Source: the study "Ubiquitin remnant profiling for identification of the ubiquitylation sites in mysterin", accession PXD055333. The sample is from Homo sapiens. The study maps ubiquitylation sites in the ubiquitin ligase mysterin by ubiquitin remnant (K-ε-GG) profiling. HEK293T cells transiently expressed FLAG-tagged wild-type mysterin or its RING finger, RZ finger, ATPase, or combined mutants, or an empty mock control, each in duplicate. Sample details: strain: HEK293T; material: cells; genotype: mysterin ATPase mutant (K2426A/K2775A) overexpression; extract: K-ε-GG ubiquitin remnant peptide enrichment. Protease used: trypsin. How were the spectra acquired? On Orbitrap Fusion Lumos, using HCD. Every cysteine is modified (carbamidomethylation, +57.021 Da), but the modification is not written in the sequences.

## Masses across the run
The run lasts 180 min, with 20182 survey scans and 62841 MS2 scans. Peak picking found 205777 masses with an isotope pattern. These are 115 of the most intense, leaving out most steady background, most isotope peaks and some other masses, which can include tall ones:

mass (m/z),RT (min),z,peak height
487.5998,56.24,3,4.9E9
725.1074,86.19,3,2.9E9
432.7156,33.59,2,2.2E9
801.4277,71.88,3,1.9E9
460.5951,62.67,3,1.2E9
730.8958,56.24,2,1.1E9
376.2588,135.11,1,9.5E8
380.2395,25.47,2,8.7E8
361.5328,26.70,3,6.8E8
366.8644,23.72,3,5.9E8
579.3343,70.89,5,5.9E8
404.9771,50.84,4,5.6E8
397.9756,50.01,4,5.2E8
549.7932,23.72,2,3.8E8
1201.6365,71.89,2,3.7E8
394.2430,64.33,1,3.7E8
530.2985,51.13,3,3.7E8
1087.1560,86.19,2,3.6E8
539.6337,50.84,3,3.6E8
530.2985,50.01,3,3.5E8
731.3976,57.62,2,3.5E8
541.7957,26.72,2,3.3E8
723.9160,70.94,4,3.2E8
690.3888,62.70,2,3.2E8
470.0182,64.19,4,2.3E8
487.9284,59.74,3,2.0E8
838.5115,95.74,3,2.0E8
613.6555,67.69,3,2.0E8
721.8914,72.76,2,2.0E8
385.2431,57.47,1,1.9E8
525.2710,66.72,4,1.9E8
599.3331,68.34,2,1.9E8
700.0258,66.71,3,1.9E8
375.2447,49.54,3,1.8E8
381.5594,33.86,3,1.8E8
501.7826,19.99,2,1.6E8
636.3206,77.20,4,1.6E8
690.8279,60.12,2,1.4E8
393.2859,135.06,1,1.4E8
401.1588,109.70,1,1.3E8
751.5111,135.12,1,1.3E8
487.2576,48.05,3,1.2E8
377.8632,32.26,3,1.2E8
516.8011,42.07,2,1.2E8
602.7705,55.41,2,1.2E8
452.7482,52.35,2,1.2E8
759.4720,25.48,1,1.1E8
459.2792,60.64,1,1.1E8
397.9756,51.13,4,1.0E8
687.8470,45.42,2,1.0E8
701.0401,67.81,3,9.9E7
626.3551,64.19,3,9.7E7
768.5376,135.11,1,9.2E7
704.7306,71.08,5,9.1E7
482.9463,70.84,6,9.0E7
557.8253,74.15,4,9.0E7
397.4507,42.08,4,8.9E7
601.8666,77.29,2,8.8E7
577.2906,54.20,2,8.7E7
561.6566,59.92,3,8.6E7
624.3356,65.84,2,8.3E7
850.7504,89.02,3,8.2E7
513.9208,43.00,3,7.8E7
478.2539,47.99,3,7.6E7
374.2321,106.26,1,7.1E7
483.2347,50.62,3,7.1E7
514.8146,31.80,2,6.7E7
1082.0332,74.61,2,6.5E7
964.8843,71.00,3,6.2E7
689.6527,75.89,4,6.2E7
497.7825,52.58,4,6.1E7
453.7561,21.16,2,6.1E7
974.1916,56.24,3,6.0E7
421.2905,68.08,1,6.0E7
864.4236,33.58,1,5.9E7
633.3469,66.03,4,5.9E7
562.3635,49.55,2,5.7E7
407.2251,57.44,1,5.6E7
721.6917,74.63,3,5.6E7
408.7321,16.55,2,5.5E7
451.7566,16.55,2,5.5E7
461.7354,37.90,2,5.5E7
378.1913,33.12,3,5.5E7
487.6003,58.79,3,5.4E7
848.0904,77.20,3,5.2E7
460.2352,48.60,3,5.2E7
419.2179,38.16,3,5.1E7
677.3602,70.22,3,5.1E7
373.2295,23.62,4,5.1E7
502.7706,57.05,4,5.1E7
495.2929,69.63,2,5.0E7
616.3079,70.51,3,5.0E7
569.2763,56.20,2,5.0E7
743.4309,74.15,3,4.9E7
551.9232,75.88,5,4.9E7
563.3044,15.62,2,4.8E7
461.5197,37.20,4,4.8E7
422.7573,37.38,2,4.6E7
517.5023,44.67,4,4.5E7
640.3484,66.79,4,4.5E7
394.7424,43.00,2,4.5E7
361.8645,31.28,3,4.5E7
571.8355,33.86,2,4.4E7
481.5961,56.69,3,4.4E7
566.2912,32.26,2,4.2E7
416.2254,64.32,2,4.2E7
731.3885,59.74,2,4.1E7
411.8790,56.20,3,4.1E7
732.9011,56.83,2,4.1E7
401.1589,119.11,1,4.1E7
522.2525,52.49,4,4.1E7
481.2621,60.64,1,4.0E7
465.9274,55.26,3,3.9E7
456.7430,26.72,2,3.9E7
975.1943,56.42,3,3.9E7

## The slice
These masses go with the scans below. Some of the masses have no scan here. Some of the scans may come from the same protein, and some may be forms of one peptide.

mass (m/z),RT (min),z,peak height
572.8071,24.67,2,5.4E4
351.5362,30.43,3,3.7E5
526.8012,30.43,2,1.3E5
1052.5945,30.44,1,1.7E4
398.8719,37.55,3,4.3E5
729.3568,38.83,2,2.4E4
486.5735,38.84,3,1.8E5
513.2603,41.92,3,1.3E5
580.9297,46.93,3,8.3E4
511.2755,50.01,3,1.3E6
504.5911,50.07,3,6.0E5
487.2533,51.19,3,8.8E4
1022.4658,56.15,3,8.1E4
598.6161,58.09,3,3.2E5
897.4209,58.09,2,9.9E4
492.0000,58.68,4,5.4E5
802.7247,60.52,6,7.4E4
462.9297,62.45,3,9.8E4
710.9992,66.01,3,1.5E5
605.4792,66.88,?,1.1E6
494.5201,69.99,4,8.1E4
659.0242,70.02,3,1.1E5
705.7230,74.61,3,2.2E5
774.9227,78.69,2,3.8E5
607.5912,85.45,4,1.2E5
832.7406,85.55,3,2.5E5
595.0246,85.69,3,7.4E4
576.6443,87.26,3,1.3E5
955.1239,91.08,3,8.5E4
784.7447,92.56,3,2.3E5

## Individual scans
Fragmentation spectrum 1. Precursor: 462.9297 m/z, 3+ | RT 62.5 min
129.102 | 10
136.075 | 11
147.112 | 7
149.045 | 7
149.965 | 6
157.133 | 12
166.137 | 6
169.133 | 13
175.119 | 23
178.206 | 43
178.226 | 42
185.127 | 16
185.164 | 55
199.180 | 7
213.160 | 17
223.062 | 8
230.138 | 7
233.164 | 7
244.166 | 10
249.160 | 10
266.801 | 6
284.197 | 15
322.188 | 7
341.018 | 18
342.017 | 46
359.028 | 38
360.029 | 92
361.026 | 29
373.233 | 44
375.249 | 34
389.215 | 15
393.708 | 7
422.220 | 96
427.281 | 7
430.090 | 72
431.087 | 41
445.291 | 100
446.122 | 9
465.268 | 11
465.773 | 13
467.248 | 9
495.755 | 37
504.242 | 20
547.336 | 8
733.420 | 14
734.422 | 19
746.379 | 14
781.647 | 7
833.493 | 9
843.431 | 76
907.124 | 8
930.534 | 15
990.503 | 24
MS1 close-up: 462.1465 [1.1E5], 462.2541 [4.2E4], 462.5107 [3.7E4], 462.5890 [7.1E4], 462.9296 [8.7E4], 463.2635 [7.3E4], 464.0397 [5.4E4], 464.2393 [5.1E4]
Interpretation: IVALFPK[GG]DVDR
Match probability: 0.99
Assignments:
y1: 175.119
a2: 185.164
b2: 213.160
b3: 284.197
y3: 389.215
y6++: 422.220
y7++: 495.755
y4: 504.242
y5: 746.379
y6: 843.431
y7: 990.503

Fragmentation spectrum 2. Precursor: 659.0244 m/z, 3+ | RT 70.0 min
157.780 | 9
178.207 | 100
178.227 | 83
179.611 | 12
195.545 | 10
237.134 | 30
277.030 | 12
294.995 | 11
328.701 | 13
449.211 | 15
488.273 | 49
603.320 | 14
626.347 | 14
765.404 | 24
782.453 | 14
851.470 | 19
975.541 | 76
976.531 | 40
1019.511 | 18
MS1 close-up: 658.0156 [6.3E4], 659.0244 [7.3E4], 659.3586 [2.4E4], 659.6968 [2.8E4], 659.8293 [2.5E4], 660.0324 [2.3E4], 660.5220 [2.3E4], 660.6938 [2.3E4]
Interpretation: VHILYVGSMPLK[GG]NSFR
Match probability: 0.90
Assignments:
b2: 237.134
y7++: 488.273
y5: 765.404
b7: 782.453
b8-H2O: 851.470
y7: 975.541

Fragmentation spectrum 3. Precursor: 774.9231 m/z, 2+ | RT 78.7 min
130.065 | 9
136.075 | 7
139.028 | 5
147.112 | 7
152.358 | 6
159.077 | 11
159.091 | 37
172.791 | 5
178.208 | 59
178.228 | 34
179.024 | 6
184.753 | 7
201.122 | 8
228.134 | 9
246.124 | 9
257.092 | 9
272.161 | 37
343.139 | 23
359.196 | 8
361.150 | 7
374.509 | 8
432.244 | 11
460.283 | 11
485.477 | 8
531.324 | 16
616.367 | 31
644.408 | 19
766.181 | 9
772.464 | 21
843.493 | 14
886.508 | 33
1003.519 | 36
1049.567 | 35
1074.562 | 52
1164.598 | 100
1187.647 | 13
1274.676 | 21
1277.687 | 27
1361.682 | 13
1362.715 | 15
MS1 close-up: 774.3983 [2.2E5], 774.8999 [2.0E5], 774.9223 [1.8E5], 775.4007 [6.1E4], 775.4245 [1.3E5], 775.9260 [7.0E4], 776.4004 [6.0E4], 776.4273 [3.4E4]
Interpretation: TGLIDYNQLALTAR
Match probability: 0.99
Assignments:
Y immonium: 136.075
b2: 159.077
b3: 272.161
y4: 460.283
y5: 531.324
y6: 644.408
y7: 772.464
y8: 886.508
y9: 1049.567
y10: 1164.598
y11: 1277.687

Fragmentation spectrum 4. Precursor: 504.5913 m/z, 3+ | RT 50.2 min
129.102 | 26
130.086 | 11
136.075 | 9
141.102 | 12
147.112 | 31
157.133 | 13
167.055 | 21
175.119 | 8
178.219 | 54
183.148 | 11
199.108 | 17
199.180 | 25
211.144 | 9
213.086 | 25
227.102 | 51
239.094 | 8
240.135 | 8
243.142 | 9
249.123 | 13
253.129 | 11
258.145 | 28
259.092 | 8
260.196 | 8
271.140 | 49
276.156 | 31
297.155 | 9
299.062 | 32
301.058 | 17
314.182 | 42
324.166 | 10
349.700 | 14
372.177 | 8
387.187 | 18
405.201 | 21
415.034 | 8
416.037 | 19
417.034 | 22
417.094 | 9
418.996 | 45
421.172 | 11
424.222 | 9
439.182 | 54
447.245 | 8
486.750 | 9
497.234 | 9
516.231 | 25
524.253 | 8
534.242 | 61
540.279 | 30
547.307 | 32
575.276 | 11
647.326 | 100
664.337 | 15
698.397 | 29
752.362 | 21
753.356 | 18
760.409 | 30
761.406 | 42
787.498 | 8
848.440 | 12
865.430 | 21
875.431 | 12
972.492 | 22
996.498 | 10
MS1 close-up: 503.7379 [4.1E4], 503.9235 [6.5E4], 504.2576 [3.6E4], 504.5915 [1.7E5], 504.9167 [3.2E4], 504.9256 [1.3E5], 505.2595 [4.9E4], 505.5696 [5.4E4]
Interpretation: AK[GG]PEPDILEEEK
Match probability: 0.99
Assignments:
y1-H2O: 129.102
y1-NH3: 130.086
y1: 147.112
y2-H2O: 258.145
y2: 276.156
b2-NH3: 297.155
b2: 314.182
y5++: 324.166
int LEE: 372.177
y3-H2O: 387.187
y3: 405.201
b7-H2O++: 424.222
int PEPD: 439.182
y8++: 486.750
y4-H2O: 516.231
y4: 534.242
b4: 540.279
y5: 647.326
b6: 752.362
y6: 760.409
y7: 875.431
y8: 972.492

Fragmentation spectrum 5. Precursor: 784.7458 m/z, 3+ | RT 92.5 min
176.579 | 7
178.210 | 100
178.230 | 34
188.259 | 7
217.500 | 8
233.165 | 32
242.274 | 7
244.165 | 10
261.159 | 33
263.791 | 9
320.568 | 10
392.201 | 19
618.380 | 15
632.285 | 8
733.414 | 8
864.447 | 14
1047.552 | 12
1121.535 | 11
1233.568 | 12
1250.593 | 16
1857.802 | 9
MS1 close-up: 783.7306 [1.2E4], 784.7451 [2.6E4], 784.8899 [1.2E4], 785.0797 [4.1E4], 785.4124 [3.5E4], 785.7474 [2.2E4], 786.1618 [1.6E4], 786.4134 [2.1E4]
Interpretation: LFMLLLEK[GG]EEQMDGTVTLK
Match probability: 0.90
Assignments:
a2: 233.165
b2: 261.159
b3: 392.201
b5: 618.380
y7: 733.414
y8: 864.447
y10: 1121.535
y11-NH3: 1233.568
y11: 1250.593

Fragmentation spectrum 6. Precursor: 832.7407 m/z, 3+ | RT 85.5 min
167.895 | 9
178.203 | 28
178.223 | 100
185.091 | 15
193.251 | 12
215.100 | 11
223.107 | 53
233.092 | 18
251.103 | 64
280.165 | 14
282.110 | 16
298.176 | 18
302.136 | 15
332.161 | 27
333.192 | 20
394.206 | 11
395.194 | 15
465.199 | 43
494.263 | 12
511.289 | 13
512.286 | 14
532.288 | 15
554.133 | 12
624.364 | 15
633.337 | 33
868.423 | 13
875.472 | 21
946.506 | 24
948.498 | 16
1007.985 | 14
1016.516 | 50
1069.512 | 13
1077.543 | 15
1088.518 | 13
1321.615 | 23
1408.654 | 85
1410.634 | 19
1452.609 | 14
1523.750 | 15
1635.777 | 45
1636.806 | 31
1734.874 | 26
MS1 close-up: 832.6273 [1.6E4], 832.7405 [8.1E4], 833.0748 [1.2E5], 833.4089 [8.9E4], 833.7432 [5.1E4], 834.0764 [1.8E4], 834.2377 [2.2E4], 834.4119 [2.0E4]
Interpretation: YSVDPSIVNISDEMAK[GG]TAQWK
Match probability: 0.99
Assignments:
int PS: 185.091
int VD: 215.100
a2: 223.107
b2-H2O: 233.092
b2: 251.103
int PSI-H2O: 280.165
int PSI: 298.176
int SVD: 302.136
b3-H2O: 332.161
y2: 333.192
b4: 465.199
int PSIVN: 511.289
y4: 532.288
y5: 633.337
y6: 875.472
y7: 946.506
y17++: 1016.516
y8: 1077.543
y10: 1321.615
y11: 1408.654
y13: 1635.777

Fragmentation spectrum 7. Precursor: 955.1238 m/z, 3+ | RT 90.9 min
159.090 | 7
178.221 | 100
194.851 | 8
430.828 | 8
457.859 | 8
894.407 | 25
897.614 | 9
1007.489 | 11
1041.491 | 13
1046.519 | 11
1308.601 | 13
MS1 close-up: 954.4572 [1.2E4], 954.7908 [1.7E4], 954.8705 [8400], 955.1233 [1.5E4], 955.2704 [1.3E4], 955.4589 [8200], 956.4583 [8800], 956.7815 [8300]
Interpretation: SAEEPQEK[GG]VDLTLDWLTETSEEAK selected as M+1
Match probability: 0.60
Next best: other (prob. 0.40)
Assignments:
W immonium: 159.090
y8: 894.407
y9: 1007.489
y17++: 1046.519
y11: 1308.601

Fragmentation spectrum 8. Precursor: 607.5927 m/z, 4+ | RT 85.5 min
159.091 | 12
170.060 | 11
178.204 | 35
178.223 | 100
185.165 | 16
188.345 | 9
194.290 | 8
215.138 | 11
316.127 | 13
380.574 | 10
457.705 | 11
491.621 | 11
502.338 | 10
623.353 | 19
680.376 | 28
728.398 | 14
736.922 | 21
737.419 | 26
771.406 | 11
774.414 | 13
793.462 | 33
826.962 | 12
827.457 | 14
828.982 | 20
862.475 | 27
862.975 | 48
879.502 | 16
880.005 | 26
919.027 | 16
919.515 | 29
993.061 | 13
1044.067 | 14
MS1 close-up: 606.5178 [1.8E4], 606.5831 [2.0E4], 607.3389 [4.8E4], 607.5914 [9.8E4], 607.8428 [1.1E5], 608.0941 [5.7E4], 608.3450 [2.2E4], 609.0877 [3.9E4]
Interpretation: WELIQTALLNK[GG]FTRPQNLK
Match probability: 0.50
Next best: WELIQTALLNKFTRPQNLK[GG] (prob. 0.40)
Assignments (top candidate):
W immonium: 159.091
b2: 316.127
y11+++: 491.621
y9++: 623.353
y10++: 680.376
y11-NH3++: 728.398
y11++: 736.922
y11++ iso1: 737.419
b6: 771.406
y12++: 793.462
y13++: 828.982
y14++: 879.502
y14++ iso1: 880.005

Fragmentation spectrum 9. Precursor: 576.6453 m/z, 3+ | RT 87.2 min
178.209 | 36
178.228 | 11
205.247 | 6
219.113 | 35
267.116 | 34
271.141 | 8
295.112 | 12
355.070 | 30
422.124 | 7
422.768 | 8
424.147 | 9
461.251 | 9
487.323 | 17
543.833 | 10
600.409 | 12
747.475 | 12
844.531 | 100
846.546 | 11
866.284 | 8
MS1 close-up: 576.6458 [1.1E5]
Interpretation: YMEAFK[GG]PFLGIGLK
Match probability: 0.99
Assignments:
int AF: 219.113
a2: 267.116
b2: 295.112
y8++: 422.768
b3: 424.147
int AFK[GG]: 461.251
y5: 487.323
y9++: 543.833
y6: 600.409
y7: 747.475
y8: 844.531

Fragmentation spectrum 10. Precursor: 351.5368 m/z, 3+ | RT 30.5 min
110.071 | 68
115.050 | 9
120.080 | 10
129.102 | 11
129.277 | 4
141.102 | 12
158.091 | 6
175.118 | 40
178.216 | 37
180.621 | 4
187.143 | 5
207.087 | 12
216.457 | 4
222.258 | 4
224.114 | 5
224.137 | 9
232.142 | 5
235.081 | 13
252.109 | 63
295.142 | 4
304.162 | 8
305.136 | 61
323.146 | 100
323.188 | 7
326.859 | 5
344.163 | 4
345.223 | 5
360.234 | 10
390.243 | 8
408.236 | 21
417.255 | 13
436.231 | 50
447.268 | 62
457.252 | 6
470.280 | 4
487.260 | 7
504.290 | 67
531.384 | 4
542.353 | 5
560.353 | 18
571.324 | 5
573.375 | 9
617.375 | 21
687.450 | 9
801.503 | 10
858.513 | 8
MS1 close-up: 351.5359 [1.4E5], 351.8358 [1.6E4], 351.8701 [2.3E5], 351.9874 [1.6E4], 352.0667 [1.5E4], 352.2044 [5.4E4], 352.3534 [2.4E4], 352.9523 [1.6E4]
Interpretation: HNALLSK[GG]R
Match probability: 0.99
Assignments:
H immonium: 110.071
y1-NH3: 158.091
y1: 175.118
a2: 224.114
b2-NH3: 235.081
b2: 252.109
b3-H2O: 305.136
b3: 323.146
a4: 408.236
y2: 417.255
b4: 436.231
y3-NH3: 487.260
y3: 504.290
y4: 617.375
y6: 801.503

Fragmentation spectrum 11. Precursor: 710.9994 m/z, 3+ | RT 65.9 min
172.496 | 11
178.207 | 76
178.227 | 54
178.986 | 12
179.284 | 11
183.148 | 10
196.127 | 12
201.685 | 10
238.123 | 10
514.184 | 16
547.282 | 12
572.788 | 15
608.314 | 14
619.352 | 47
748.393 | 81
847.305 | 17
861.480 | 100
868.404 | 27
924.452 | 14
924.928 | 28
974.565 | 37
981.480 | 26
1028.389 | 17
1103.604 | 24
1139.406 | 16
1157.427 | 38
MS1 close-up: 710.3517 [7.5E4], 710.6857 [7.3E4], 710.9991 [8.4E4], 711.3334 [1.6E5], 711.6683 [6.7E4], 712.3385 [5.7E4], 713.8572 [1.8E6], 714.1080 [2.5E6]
Interpretation: TPEDGDYSYEIIEK[GG]TTR
Match probability: 0.90
Assignments:
y4: 619.352
y5: 748.393
b8-H2O: 847.305
y6: 861.480
y7: 974.565
b9: 1028.389
y8: 1103.604
b10-H2O: 1139.406
b10: 1157.427

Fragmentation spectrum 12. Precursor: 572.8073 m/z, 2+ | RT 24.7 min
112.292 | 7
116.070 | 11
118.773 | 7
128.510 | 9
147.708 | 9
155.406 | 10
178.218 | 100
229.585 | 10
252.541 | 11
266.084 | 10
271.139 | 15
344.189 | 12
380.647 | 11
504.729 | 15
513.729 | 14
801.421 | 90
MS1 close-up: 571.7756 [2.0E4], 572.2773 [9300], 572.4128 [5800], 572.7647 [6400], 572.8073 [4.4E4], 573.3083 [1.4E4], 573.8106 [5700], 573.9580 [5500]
Interpretation: unassigned

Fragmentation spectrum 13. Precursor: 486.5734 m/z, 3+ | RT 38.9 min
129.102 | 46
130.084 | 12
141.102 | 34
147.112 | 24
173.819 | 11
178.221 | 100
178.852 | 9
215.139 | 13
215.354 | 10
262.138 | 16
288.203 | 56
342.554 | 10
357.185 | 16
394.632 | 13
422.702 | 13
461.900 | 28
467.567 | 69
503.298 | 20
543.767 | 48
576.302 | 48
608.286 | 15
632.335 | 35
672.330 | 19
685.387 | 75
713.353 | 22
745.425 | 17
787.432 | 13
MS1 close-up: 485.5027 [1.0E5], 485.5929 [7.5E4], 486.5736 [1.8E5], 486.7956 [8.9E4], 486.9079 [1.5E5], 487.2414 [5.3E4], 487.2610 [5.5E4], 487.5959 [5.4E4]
Interpretation: K[GG]EIEMHSINDK
Match probability: 0.99
Assignments:
y1-H2O: 129.102
y1-NH3: 130.084
y1: 147.112
y2: 262.138
y6++: 357.185
y7++: 422.702
y9++: 543.767
y5: 576.302
y10++: 608.286
y6: 713.353

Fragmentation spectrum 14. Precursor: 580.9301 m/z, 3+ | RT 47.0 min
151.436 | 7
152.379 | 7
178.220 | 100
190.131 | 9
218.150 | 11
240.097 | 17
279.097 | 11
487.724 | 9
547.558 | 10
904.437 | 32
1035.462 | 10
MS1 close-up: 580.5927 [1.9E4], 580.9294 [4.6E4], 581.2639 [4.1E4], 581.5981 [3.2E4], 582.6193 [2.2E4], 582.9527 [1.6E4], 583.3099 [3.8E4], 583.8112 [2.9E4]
Interpretation: EQVYDAMGEK[GG]EEAK
Match probability: 0.60
Next best: other (prob. 0.40)
Assignments:
y2: 218.150
b2-H2O: 240.097
y7: 904.437
y8: 1035.462

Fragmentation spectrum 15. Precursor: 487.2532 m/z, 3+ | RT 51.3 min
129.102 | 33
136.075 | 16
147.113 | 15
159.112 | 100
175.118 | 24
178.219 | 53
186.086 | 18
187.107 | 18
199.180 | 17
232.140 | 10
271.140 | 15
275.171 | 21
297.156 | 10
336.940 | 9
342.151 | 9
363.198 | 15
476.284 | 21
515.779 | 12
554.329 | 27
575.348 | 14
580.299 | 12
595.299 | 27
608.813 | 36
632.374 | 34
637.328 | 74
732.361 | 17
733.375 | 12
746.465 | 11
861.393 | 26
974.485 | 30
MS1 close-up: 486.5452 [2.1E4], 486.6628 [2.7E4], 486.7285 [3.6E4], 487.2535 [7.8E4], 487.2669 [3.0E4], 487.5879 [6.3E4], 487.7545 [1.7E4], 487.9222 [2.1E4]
Interpretation: SVGK[GG]IEHSFWR
Match probability: 0.99
Assignments:
a2: 159.112
y1: 175.118
b2: 187.107
y4: 595.299
y8++: 608.813
y9++: 637.328
y5: 732.361
y6: 861.393
y7: 974.485

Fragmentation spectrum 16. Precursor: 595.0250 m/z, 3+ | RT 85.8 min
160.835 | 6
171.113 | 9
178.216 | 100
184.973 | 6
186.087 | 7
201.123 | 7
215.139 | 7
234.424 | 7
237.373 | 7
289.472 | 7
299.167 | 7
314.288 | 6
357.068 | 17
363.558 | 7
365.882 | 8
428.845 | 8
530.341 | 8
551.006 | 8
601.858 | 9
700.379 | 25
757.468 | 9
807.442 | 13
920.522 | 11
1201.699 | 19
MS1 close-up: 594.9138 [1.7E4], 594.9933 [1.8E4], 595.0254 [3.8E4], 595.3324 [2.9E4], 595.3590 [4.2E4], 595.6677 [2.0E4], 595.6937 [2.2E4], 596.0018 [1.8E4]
Interpretation: VAGQLLPLAYNLLK[GG]R
Match probability: 0.90
Assignments:
b2: 171.113
y3: 530.341
y5: 757.468
y6: 920.522
y9: 1201.699

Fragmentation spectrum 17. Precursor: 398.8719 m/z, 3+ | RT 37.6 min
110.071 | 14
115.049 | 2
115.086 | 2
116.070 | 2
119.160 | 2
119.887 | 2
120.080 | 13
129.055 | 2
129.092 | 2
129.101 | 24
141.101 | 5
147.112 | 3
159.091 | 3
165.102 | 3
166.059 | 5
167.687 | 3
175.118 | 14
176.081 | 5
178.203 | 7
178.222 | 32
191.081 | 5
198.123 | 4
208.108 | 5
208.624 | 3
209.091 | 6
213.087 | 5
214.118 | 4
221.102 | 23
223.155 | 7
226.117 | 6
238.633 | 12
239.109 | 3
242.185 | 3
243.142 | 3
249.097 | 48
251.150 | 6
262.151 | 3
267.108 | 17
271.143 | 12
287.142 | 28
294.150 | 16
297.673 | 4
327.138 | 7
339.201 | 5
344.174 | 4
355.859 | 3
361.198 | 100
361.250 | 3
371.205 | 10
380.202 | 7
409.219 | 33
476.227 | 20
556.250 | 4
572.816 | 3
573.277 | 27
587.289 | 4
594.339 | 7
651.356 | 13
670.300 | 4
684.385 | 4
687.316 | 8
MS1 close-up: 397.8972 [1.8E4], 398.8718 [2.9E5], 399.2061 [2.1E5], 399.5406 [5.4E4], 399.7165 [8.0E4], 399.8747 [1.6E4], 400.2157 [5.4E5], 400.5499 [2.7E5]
Interpretation: EHIKNPDWR
Match probability: 0.99
Assignments:
H immonium: 110.071
W immonium: 159.091
y1: 175.118
int PD: 213.087
int HI-CO: 223.155
int IK: 242.185
int KN: 243.142
b2-H2O: 249.097
int HI: 251.150
b2: 267.108
y4++: 287.142
y2-NH3: 344.174
y8+++: 355.859
y2: 361.198
y3: 476.227
y4-NH3: 556.250
y4: 573.277
y5-NH3: 670.300
y5: 687.316

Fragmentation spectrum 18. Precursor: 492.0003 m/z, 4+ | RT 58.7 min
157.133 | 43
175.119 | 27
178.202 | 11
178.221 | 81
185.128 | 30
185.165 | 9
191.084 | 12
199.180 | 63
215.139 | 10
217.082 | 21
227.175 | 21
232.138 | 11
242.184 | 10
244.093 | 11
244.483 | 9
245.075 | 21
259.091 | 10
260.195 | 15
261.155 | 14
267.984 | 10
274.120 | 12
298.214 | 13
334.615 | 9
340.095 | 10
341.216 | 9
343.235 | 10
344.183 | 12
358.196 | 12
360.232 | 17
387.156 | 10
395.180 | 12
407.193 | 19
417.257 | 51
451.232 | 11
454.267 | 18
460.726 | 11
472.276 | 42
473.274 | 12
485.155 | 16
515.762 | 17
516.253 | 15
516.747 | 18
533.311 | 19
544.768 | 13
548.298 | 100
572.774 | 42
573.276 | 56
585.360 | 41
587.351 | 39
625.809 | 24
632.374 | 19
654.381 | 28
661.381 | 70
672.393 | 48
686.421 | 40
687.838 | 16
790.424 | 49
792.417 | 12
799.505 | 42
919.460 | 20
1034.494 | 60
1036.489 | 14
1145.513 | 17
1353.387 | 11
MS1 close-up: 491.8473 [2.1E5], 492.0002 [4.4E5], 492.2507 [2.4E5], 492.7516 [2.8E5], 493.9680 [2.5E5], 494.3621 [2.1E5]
Interpretation: KLTELSMQDEELMK[GG]R
Match probability: 0.99
Assignments:
y1: 175.119
int LT: 215.139
int DE-CO: 217.082
b2: 242.184
int QD: 244.093
int DE: 245.075
int EE: 259.091
b3: 343.235
int LTE: 344.183
y2: 417.257
y6-H2O++: 451.232
b4-H2O: 454.267
b4: 472.276
y3: 548.298
y8-H2O++: 572.774
y8-H2O++ iso1: 573.276
b5: 585.360
b6-H2O: 654.381
y4: 661.381
b6: 672.393
y5: 790.424
y6: 919.460
y7: 1034.494

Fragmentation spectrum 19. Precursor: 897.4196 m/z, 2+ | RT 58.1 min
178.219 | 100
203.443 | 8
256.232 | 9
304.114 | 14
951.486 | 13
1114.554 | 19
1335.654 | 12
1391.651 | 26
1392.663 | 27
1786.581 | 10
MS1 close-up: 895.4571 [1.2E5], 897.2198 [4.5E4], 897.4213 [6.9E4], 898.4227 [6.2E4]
Interpretation: TSDVGGYYYEK[GG]IER
Match probability: 0.90
Assignments:
b3: 304.114
y6: 951.486
y7: 1114.554
y10: 1391.651
y10 iso1: 1392.663

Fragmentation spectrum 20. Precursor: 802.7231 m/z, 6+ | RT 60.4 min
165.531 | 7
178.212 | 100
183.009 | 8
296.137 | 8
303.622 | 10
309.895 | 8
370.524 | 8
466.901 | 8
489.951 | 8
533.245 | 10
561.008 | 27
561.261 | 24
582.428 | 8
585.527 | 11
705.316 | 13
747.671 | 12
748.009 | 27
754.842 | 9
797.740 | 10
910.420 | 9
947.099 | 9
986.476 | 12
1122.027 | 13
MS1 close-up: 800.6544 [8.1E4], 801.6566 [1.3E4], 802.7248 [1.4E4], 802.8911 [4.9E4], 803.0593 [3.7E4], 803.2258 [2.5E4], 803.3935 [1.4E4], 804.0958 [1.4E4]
Interpretation: none found

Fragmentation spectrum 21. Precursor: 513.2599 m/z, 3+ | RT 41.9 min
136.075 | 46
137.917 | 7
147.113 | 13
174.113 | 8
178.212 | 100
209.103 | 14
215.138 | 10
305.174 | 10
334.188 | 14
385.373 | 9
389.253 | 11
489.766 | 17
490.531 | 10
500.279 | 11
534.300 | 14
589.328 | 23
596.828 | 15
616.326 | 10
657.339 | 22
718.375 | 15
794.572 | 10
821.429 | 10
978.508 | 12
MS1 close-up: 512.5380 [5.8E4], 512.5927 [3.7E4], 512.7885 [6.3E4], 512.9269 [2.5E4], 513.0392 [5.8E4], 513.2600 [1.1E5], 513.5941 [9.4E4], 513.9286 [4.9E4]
Interpretation: KAAWAEYEAEK[GG]K
Match probability: 0.85
Next best: other (prob. 0.15)
Assignments:
Y immonium: 136.075
y1: 147.113
y2: 389.253
y3-H2O: 500.279
y4: 589.328
b6: 657.339
y5: 718.375

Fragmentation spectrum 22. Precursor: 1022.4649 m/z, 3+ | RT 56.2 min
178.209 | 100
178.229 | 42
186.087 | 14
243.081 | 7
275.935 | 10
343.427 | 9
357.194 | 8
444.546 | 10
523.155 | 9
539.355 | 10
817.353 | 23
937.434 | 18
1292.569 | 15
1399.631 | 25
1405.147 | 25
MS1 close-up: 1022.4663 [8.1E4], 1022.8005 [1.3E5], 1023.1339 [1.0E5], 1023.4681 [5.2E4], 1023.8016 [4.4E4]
Interpretation: GGAAPEGPNEAEVTSGK[GG]PEQEVPDAEEEK
Match probability: 0.60
Next best: other (prob. 0.40)
Assignments:
b3: 186.087
y7: 817.353
y12: 1399.631
y25++: 1405.147

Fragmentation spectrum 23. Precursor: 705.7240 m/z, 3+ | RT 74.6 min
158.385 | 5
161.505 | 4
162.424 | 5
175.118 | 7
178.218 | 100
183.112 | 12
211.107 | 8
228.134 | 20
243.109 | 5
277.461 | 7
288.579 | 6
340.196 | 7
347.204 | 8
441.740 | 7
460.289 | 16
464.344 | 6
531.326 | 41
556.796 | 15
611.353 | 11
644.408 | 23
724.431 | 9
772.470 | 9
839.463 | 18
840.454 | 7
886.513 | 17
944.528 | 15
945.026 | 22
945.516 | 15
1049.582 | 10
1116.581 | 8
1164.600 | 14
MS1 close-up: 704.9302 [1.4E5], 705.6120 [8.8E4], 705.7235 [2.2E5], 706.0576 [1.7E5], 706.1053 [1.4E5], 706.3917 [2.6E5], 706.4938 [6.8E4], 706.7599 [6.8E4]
Relative to scan 3, this peptide measures about 566.32 Da heavier. The peaks in common include that scan's y4, y5, y6, y7, y8, y9 and y10.
Interpretation: LNPK[GG]TGLIDYNQLALTAR
Match probability: 0.99
Assignments:
y1: 175.118
b2-NH3: 211.107
b2: 228.134
int NQ: 243.109
int PK[GG]: 340.196
y3: 347.204
y4: 460.289
y5: 531.326
int PK[GG]TGL: 611.353
y6: 644.408
y7: 772.470
y8: 886.513
y16++: 944.528
y16++ iso1: 945.026
y9: 1049.582
y10: 1164.600

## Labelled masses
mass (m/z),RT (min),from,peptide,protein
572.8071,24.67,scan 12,unknown,-
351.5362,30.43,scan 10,HNALLSK[GG]R,TMEM192
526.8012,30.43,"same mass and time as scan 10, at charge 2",HNALLSK[GG]R,TMEM192
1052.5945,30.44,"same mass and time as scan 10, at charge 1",HNALLSK[GG]R,TMEM192
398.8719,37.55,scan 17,EHIKNPDWR,KPNB1
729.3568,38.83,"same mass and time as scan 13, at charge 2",K[GG]EIEMHSINDK,KDSR
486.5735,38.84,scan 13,K[GG]EIEMHSINDK,KDSR
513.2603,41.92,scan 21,KAAWAEYEAEK[GG]K,ATRX
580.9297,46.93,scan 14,EQVYDAMGEK[GG]EEAK (uncertain),"NASP, if the peptide is right"
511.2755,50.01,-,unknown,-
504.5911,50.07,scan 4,AK[GG]PEPDILEEEK,TMEM192
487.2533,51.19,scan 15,SVGK[GG]IEHSFWR,DDB1
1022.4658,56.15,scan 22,GGAAPEGPNEAEVTSGK[GG]PEQEVPDAEEEK (uncertain),"NASP, if the peptide is right"
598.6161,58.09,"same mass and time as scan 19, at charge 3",TSDVGGYYYEK[GG]IER,MAP1B
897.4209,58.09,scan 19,TSDVGGYYYEK[GG]IER,MAP1B
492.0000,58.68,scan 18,KLTELSMQDEELMK[GG]R,TIMM10
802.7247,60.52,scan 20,unknown,-
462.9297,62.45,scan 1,IVALFPK[GG]DVDR,PYGL
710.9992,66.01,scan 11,TPEDGDYSYEIIEK[GG]TTR,MAP1B
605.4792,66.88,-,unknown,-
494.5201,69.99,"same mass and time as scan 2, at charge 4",VHILYVGSMPLK[GG]NSFR,EXOSC1
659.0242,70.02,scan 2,VHILYVGSMPLK[GG]NSFR,EXOSC1
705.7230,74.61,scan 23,LNPK[GG]TGLIDYNQLALTAR,SHMT2
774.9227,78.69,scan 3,TGLIDYNQLALTAR,SHMT2
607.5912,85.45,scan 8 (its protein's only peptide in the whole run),WELIQTALLNK[GG]FTRPQNLK (site uncertain),PARG (rests on one peptide)
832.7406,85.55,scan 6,YSVDPSIVNISDEMAK[GG]TAQWK,SLC4A7 (or a close relative)
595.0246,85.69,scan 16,VAGQLLPLAYNLLK[GG]R,HPF1 (or a close relative)
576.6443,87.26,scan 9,YMEAFK[GG]PFLGIGLK,KPNB1
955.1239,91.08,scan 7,SAEEPQEK[GG]VDLTLDWLTETSEEAK selected as M+1 (uncertain),"NASP, if the peptide is right"
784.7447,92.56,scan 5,LFMLLLEK[GG]EEQMDGTVTLK,DDB1

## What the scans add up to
- Scans 3 and 23: 2 peptides of Serine hydroxymethyltransferase, mitochondrial (SHMT2, P34897). These scans cover residues 197-214 of its 504 residues.
- Scans 4 and 10: 2 peptides of Transmembrane protein 192 (TMEM192, Q8IY95). These scans cover residues 200-211 and 248-255 of its 271 residues.
- Scans 5 and 15: 2 peptides of DNA damage-binding protein 1 (DDB1, Q16531). These scans cover residues 280-298 and 1064-1074 of its 1140 residues.
- Scans 9 and 17: 2 peptides of Importin subunit beta-1 (KPNB1, Q14974). These scans cover residues 373-381 and 646-659 of its 876 residues.
- Scans 11 and 19: 2 peptides of Microtubule-associated protein 1B (MAP1B, P46821). These scans cover residues 1898-1911 and 1932-1948 of its 2468 residues.